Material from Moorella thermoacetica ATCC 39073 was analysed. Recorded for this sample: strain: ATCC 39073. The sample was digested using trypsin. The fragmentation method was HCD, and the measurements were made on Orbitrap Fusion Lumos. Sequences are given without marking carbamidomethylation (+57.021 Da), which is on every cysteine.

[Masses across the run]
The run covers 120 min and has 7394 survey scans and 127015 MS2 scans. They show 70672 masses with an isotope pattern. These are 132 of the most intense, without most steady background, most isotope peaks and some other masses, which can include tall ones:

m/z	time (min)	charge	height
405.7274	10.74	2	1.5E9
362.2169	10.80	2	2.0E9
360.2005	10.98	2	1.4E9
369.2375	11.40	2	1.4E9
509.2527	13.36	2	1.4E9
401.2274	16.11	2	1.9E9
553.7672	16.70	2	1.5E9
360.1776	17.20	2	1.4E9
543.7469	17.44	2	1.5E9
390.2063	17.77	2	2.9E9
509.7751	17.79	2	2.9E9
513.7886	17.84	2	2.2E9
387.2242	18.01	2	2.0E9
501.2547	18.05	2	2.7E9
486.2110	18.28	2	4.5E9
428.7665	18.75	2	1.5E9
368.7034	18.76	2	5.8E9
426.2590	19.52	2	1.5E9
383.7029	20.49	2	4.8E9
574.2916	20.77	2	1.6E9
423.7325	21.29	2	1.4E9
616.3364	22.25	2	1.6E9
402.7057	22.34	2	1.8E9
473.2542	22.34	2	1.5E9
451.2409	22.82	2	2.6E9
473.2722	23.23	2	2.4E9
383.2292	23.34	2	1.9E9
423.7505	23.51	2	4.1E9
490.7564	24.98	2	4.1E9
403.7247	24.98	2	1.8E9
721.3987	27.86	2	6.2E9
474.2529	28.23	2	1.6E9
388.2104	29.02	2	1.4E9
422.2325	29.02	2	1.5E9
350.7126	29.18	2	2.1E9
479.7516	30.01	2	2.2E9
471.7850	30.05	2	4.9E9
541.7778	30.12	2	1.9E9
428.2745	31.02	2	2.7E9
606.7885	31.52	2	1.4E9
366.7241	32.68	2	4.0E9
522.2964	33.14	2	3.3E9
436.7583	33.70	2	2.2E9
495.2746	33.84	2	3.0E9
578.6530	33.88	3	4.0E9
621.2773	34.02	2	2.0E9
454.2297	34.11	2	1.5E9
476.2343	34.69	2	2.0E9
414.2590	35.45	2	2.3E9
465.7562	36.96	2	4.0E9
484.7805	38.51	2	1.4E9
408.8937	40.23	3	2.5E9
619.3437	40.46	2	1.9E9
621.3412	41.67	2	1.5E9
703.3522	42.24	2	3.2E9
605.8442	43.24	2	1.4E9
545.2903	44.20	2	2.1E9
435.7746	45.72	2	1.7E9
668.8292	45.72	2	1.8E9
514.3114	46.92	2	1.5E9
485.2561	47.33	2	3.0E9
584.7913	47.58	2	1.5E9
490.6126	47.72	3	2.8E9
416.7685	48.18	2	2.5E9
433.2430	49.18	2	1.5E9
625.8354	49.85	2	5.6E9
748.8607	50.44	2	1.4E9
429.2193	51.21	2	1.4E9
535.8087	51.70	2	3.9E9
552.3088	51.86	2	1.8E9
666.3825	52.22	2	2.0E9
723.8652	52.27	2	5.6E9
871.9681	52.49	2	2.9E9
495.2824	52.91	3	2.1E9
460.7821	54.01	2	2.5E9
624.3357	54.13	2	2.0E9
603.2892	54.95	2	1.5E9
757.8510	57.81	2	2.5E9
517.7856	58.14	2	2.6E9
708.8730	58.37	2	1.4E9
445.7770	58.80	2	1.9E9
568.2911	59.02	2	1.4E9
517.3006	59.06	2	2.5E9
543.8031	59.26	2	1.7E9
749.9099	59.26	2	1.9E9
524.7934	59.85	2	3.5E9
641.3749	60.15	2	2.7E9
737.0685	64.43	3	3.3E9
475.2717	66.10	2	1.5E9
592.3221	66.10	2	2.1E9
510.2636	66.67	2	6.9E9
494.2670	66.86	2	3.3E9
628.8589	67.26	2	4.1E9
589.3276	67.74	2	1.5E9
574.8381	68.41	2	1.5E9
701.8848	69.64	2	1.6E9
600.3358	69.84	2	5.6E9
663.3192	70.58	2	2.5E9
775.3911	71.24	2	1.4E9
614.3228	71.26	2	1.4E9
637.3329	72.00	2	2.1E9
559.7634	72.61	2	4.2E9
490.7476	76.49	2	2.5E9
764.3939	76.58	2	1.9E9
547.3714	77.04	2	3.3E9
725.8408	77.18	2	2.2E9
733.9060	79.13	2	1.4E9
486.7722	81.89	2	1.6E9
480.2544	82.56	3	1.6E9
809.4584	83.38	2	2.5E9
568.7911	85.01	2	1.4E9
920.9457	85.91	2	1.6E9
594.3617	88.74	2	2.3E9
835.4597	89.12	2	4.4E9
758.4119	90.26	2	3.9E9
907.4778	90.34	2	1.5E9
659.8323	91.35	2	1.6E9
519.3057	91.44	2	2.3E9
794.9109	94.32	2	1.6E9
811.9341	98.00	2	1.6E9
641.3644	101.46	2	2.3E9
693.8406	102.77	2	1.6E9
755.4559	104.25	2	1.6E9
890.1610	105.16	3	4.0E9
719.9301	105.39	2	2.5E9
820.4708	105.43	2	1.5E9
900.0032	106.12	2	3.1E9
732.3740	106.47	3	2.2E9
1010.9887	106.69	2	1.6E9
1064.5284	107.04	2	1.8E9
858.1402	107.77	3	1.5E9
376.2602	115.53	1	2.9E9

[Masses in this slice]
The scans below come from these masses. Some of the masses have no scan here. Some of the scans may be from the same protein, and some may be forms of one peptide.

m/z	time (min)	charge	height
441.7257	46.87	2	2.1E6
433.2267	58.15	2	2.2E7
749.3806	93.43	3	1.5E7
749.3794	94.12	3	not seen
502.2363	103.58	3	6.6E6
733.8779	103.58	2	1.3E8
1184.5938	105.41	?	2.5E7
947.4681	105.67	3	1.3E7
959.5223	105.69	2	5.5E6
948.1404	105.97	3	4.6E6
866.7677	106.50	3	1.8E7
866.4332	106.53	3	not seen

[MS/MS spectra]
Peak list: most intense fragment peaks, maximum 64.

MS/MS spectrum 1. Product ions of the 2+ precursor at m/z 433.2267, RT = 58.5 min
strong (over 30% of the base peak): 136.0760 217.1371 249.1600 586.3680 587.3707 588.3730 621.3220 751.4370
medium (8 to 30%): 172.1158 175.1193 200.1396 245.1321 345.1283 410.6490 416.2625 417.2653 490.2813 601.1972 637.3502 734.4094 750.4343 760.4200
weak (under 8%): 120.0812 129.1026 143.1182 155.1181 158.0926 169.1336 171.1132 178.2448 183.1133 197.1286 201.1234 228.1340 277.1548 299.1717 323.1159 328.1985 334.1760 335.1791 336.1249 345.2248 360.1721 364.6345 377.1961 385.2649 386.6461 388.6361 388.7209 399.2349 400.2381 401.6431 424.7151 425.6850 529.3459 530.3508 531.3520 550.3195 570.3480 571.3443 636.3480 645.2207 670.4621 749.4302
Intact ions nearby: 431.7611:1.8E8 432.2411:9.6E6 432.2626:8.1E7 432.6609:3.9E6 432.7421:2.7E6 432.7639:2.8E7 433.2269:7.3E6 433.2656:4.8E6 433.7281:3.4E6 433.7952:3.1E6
Fragment matches: y1-NH3 = 158.0926 | y1 = 175.1193 | a2 = 217.1371 | b2 = 245.1321 | y3-NH3 = 360.1721 | y3 = 377.1961 | precursor-NH3²⁺ = 424.7151 | y4 = 490.2813 | y5 = 621.3220 | y6 = 734.4094
Rank 1: MLMLMAR
Certainty: near certain
Source protein: Aspartate--tRNA(Asp/Asn) ligase (aspS, Q2RHW1)
Likely also present: IYGLAGLR/2 at m/z 431.76, with b2 = 277.1548 | b3 = 334.1760 | y3 = 345.2248 | y4 = 416.2625 | y5 = 529.3459 | y6 = 586.3680 | y7 = 749.4302

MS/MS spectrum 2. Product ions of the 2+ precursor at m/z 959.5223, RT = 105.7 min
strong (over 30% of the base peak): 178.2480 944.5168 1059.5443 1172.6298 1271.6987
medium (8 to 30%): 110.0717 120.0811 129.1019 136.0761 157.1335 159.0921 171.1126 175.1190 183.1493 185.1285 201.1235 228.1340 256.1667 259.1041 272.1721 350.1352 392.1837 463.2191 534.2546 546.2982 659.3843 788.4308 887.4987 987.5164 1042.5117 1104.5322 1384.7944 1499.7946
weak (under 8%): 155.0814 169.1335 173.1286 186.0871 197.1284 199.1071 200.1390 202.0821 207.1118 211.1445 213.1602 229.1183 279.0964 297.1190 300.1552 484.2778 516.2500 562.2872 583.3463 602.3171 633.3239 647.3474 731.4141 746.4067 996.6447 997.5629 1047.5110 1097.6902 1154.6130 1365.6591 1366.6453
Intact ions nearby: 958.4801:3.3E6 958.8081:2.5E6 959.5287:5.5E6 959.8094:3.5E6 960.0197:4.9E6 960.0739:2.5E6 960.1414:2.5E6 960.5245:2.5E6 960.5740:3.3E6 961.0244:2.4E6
Fragment matches: imm(Y) = 136.0761 | a2 = 157.1335 | internal LG = 171.1126 | internal SI-CO = 173.1286 | y1 = 175.1190 | b2 = 185.1285 | internal SI = 201.1235 | internal GGS = 202.0821 | internal LV = 213.1602 | internal LGG = 228.1340 | internal DL = 229.1183 | b3 = 256.1667 | internal GGGS = 259.1041 | internal YD = 279.0964 | internal ELG = 300.1552 | internal AYD = 350.1352 | internal YDL = 392.1837 | internal LAYD = 463.2191 | b5-H2O = 516.2500 | b5 = 534.2546 | y6 = 546.2982 | b6 = 647.3474 | y7 = 659.3843 | b7 = 746.4067 | y8 = 788.4308 | y9 = 887.4987 | y10 = 944.5168 | y11-NH3 = 1042.5117 | y11 = 1059.5443 | y12-H2O = 1154.6130 | y12 = 1172.6298 | y13 = 1271.6987 | y14 = 1384.7944 | y15 = 1499.7946
Rank 1: ALAYDLVLN(deam)GVELGGGSIR
Certainty: near certain
Source protein: Aspartate--tRNA(Asp/Asn) ligase (aspS, Q2RHW1)

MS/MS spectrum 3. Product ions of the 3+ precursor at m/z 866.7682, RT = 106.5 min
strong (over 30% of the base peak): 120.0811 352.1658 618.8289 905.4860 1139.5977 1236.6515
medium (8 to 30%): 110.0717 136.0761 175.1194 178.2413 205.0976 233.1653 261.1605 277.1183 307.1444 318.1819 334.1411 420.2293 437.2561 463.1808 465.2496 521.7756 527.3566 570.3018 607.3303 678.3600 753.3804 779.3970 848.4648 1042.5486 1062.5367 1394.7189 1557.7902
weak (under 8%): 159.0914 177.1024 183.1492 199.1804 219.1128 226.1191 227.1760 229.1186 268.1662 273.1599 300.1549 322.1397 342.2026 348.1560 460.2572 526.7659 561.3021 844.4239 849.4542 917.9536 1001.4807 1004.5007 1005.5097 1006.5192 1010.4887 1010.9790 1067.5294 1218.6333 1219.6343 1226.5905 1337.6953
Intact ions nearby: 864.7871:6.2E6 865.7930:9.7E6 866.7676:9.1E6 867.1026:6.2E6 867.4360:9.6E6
Fragment matches: imm(H) = 110.0717 | imm(F) = 120.0811 | imm(Y) = 136.0761 | y1 = 175.1194 | a2 = 177.1024 | internal LL-CO = 199.1804 | b2 = 205.0976 | internal AF = 219.1128 | internal LL = 227.1760 | internal LD = 229.1186 | internal FL-CO = 233.1653 | internal FL = 261.1605 | internal FE = 277.1183 | internal LDA = 300.1549 | internal GFL = 318.1819 | internal YGT = 322.1397 | internal DAF = 334.1411 | internal LLD = 342.2026 | internal AFE = 348.1560 | b3 = 352.1658 | a4 = 437.2561 | y4 = 460.2572 | internal DAFE = 463.1808 | b4 = 465.2496 | y10²⁺ = 521.7756 | y11-H2O²⁺ = 561.3021 | y11²⁺ = 570.3018 | y12²⁺ = 618.8289 | y6 = 678.3600 | y15²⁺ = 779.3970 | y8 = 848.4648 | y9 = 905.4860 | y19-H2O²⁺ = 1001.4807 | y19²⁺ = 1010.4887 | y10 = 1042.5486 | y11 = 1139.5977 | y12-H2O = 1218.6333 | y12-NH3 = 1219.6343 | y12 = 1236.6515 | y13 = 1337.6953 | y14 = 1394.7189 | y15 = 1557.7902
Rank 1: FGFLLDAFEYGTPPHGGIAFGLDR at M+1
Certainty: near certain
Source protein: Aspartate--tRNA(Asp/Asn) ligase (aspS, Q2RHW1)

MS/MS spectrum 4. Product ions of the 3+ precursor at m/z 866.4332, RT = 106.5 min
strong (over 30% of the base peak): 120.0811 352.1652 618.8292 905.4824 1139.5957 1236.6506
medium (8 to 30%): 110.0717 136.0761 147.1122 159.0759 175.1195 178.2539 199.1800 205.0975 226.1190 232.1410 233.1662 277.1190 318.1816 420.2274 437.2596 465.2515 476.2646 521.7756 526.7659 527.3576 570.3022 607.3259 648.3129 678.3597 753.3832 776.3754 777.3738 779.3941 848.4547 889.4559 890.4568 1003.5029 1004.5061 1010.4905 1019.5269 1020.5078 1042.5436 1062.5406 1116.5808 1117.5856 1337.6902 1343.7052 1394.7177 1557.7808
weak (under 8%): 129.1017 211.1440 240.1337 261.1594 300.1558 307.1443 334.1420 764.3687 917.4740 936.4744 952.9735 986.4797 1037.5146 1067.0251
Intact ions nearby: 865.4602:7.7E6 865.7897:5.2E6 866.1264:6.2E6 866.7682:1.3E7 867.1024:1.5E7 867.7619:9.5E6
Fragment matches: imm(H) = 110.0717 | imm(F) = 120.0811 | imm(Y) = 136.0761 | internal GT = 159.0759 | y1 = 175.1195 | b2 = 205.0975 | internal FL-CO = 233.1662 | internal FL = 261.1594 | internal FE = 277.1190 | internal LDA = 300.1558 | internal GFL = 318.1816 | internal DAF = 334.1420 | b3 = 352.1652 | b4 = 465.2515 | y10²⁺ = 521.7756 | y11²⁺ = 570.3022 | y5 = 607.3259 | y12²⁺ = 618.8292 | y6 = 678.3597 | y15²⁺ = 779.3941 | y9 = 905.4824 | y18²⁺ = 952.9735 | y19²⁺ = 1010.4905 | y10 = 1042.5436 | y20²⁺ = 1067.0251 | y11 = 1139.5957 | y12 = 1236.6506 | y13 = 1337.6902 | y14 = 1394.7177 | y15 = 1557.7808
Rank 1: FGFLLDAFEYGTPPHGGIAFGLDR
Certainty: near certain
Source protein: Aspartate--tRNA(Asp/Asn) ligase (aspS, Q2RHW1)

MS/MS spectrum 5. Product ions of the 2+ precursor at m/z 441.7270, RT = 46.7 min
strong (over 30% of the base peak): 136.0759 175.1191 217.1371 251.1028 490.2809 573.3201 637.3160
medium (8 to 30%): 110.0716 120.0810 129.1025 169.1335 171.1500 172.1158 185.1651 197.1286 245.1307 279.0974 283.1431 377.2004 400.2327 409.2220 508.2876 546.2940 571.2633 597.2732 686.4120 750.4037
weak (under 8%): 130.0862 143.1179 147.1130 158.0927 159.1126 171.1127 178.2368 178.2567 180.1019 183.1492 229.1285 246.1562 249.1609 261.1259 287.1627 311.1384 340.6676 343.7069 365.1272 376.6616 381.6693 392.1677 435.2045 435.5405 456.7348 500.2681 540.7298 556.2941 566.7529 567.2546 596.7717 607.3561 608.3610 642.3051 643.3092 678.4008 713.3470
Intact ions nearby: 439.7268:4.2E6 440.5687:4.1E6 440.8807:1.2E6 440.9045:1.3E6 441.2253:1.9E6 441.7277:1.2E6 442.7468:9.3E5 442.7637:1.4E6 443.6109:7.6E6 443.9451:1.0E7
Fragment matches: y1-NH3 = 158.0927 | y1 = 175.1191 | a2 = 217.1371 | y2-NH3 = 229.1285 | b2 = 245.1307 | y2 = 246.1562 | y3 = 377.2004 | b3 = 392.1677 | precursor-CH4SO²⁺ = 409.2220 | y4 = 490.2809 | y5-CH4SO = 573.3201 | y5 = 637.3160 | y6 = 750.4037
Rank 1: MLM(ox)LMAR at M+1
Certainty: near certain
Source protein: Aspartate--tRNA(Asp/Asn) ligase (aspS, Q2RHW1)

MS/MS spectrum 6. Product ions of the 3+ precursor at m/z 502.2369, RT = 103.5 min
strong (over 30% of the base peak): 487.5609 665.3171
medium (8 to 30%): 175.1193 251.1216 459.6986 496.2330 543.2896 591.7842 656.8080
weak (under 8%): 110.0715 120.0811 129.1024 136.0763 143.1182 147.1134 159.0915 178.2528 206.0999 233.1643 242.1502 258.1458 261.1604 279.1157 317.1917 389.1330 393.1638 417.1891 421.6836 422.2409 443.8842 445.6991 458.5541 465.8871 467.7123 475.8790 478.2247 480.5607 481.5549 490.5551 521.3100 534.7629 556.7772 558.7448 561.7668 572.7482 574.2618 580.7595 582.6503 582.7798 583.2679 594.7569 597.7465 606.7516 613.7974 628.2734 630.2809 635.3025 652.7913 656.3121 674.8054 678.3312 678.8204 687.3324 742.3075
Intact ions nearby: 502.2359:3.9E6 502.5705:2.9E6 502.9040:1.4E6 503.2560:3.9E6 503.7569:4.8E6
Fragment matches: no ion series assigned
Rank 1: not identified

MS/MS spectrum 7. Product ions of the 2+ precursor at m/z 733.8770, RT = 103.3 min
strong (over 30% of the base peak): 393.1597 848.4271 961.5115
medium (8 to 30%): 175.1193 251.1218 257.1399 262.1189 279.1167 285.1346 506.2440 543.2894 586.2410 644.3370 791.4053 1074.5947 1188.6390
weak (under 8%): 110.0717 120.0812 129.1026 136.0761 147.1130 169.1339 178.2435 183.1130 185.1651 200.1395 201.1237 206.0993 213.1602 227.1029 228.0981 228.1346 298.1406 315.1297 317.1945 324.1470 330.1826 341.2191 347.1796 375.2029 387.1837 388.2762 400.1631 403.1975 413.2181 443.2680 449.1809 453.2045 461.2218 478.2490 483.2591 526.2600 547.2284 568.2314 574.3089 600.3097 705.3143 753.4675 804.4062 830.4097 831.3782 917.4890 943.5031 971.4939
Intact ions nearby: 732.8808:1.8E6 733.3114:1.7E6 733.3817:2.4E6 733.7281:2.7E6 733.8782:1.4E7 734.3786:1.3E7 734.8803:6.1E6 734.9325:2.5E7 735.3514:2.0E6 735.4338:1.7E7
Fragment matches: imm(F) = 120.0812 | y1 = 175.1193 | internal NL-CO = 200.1395 | internal PE = 227.1029 | internal NL = 228.1346 | a2 = 251.1218 | internal FN = 262.1189 | b2 = 279.1167 | internal PEA = 298.1406 | y3 = 317.1945 | internal NLL = 341.2191 | internal FNL = 375.2029 | b3 = 393.1597 | internal GFTP = 403.1975 | a4 = 478.2490 | b4 = 506.2440 | y5-NH3 = 526.2600 | y5 = 543.2894 | y6 = 644.3370 | y7 = 791.4053 | y8-H2O = 830.4097 | y8 = 848.4271 | y9-H2O = 943.5031 | y9 = 961.5115 | y10 = 1074.5947 | y11 = 1188.6390
Rank 1: MFNLLGFTPEAAR
Certainty: near certain
Source protein: Aspartate--tRNA(Asp/Asn) ligase (aspS, Q2RHW1)

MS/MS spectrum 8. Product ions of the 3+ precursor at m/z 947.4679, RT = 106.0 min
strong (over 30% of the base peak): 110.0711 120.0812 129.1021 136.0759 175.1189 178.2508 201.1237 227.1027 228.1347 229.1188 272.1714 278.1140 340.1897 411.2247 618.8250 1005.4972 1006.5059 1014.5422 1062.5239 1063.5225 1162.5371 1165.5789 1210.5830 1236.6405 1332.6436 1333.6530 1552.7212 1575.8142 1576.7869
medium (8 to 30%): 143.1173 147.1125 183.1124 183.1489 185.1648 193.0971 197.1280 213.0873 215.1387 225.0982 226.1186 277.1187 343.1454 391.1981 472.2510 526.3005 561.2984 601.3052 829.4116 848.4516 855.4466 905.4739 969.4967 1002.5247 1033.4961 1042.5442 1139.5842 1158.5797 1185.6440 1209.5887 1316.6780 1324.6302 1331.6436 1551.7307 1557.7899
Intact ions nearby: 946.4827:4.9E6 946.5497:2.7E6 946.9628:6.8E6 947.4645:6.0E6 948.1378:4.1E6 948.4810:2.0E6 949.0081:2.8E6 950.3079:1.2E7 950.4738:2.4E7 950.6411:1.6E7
Compared with scan 4, the neutral mass is about 243.10 Da heavier. The peaks in common include scan 4's y1, y9, y10, y11, y12, y12²⁺ and y15.
Fragment matches: imm(H) = 110.0711 | imm(F) = 120.0812 | imm(Y) = 136.0759 | y1 = 175.1189 | b2-H2O = 226.1186 | b2-NH3 = 227.1027 | internal GGI = 228.1347 | b3 = 391.1981 | b7²⁺ = 411.2247 | y11-H2O²⁺ = 561.2984 | y12²⁺ = 618.8250 | y8 = 848.4516 | y9 = 905.4739 | y10 = 1042.5442 | y11 = 1139.5842 | b23-H2O²⁺ = 1210.5830 | y12 = 1236.6405 | b25-H2O²⁺ = 1324.6302 | b25²⁺ = 1333.6530 | y15 = 1557.7899
Rank 1: DKFGFLLDAFEYGTPPHGGIAFGLDR
Certainty: very likely
Source protein: Aspartate--tRNA(Asp/Asn) ligase (aspS, Q2RHW1)

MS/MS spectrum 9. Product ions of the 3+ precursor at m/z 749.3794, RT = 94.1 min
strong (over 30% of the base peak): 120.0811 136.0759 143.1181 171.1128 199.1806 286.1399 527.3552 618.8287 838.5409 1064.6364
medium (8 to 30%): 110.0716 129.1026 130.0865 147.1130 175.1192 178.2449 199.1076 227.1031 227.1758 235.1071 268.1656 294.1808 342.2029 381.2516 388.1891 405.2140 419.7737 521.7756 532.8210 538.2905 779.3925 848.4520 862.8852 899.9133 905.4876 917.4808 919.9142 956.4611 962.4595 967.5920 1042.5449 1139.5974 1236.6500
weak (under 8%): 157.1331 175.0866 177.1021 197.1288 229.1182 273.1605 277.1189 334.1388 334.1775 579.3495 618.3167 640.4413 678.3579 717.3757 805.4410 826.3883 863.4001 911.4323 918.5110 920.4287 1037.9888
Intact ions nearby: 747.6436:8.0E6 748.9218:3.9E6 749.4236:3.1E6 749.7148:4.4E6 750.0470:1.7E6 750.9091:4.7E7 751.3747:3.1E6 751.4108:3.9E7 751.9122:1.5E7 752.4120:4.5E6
Against scan 4, the neutral mass is about 351.16 Da lighter. The peaks in common include scan 4's y6, y9, y10, y10²⁺, y11, y12, y12²⁺ and y15²⁺.
Fragment matches: imm(H) = 110.0716 | imm(F) = 120.0811 | imm(Y) = 136.0759 | y1 = 175.1192 | a2 = 199.1806 | b2 = 227.1758 | internal GLD = 286.1399 | internal DAF = 334.1388 | b3 = 342.2029 | y10²⁺ = 521.7756 | y12²⁺ = 618.8287 | y6 = 678.3579 | y15²⁺ = 779.3925 | y9 = 905.4876 | y10 = 1042.5449 | y11 = 1139.5974 | y12 = 1236.6500
Rank 1: LLDAFEYGTPPHGGIAFGLDR
Certainty: near certain
Source protein: Aspartate--tRNA(Asp/Asn) ligase (aspS, Q2RHW1)

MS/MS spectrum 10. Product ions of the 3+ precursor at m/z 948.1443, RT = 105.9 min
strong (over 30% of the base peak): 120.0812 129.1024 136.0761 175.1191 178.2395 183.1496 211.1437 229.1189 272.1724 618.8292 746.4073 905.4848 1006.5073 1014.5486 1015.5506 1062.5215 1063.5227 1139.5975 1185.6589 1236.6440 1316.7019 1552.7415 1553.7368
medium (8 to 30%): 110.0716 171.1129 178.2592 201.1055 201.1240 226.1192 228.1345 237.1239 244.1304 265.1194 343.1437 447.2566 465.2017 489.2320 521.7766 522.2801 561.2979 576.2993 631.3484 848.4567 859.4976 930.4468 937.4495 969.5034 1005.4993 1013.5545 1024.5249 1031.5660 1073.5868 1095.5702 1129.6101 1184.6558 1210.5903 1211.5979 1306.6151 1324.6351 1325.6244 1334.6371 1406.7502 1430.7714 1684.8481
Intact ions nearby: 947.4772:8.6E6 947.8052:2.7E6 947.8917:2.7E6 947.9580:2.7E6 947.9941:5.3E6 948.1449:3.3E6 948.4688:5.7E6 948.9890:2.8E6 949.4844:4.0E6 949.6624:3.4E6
Fragment matches: imm(H) = 110.0716 | imm(F) = 120.0812 | imm(Y) = 136.0761 | y1 = 175.1191 | b2-H2O = 226.1192 | internal GGI = 228.1345 | b2 = 244.1304 | y10²⁺ = 521.7766 | y10²⁺ M+1 = 522.2801 | y11-H2O²⁺ = 561.2979 | y12²⁺ = 618.8292 | y8 = 848.4567 | y9 = 905.4848 | y10-H2O = 1024.5249 | y11 = 1139.5975 | b23-H2O²⁺ = 1210.5903 | y12 = 1236.6440 | b25-H2O²⁺ = 1324.6351
Rank 1: DKFGFLLDAFEYGTPPHGGIAFGLDR at M+2
Certainty: very likely
Source protein: Aspartate--tRNA(Asp/Asn) ligase (aspS, Q2RHW1)

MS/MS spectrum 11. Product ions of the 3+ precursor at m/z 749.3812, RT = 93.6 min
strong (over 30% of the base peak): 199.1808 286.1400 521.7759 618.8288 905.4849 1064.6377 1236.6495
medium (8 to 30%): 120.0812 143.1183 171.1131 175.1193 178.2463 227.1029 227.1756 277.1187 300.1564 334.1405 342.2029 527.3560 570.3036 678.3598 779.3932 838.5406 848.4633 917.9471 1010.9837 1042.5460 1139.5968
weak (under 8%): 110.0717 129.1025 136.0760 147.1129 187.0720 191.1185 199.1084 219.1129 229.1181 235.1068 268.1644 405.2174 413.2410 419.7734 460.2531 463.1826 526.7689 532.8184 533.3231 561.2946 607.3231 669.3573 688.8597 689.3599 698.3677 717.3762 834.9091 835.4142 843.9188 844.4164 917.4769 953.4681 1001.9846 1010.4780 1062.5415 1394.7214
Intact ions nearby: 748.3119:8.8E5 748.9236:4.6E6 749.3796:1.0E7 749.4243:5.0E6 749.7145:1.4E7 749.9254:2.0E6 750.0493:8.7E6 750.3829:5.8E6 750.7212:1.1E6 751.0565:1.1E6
The same precursor as scan 9. Shared peaks include scan 9's y6, y9, y10, y10²⁺, y11, y12, y12²⁺ and y15²⁺.
Fragment matches: imm(H) = 110.0717 | imm(F) = 120.0812 | imm(Y) = 136.0760 | internal GI-CO = 143.1183 | internal GI = 171.1131 | y1 = 175.1193 | internal DA = 187.0720 | internal AF-CO = 191.1185 | internal TP = 199.1084 | a2 = 199.1808 | internal AF = 219.1129 | b2 = 227.1756 | internal LD = 229.1181 | internal FE = 277.1187 | internal GLD = 286.1400 | internal LDA = 300.1564 | internal DAF = 334.1405 | b3 = 342.2029 | b4 = 413.2410 | y4 = 460.2531 | internal DAFE = 463.1826 | y10²⁺ = 521.7759 | y11-H2O²⁺ = 561.2946 | y11²⁺ = 570.3036 | y5 = 607.3231 | y12²⁺ = 618.8288 | y13²⁺ = 669.3573 | y6 = 678.3598 | y14-H2O²⁺ = 688.8597 | y14-H2O²⁺ M+1 = 689.3599 | y15²⁺ = 779.3932 | y16-H2O²⁺ = 834.9091 | y16-H2O²⁺ M+1 = 835.4142 | y16²⁺ = 843.9188 | y16²⁺ M+1 = 844.4164 | y8 = 848.4633 | y9 = 905.4849 | b9 = 1010.4780 | y10 = 1042.5460 | y11 = 1139.5968 | y12 = 1236.6495 | y14 = 1394.7214
Rank 1: LLDAFEYGTPPHGGIAFGLDR
Certainty: near certain
Source protein: Aspartate--tRNA(Asp/Asn) ligase (aspS, Q2RHW1)

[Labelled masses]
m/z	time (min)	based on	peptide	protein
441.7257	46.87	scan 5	MLM(ox)LMAR at M+1	aspS
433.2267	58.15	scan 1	MLMLMAR	aspS
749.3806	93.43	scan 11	LLDAFEYGTPPHGGIAFGLDR	aspS
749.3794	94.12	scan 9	LLDAFEYGTPPHGGIAFGLDR	aspS
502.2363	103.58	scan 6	unassigned	-
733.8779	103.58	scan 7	MFNLLGFTPEAAR	aspS
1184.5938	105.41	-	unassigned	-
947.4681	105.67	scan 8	DKFGFLLDAFEYGTPPHGGIAFGLDR	aspS
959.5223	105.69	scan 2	ALAYDLVLN(deam)GVELGGGSIR	aspS
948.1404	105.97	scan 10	DKFGFLLDAFEYGTPPHGGIAFGLDR at M+2	aspS
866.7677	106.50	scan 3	FGFLLDAFEYGTPPHGGIAFGLDR at M+1	aspS
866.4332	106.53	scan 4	FGFLLDAFEYGTPPHGGIAFGLDR	aspS

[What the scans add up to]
- Scans 1, 2, 3, 4, 5, 7, 8, 9, 10 and 11: 6 peptides of Aspartate--tRNA(Asp/Asn) ligase (aspS, Q2RHW1). These scans cover residues 479-497 and 507-552 of its 600 residues.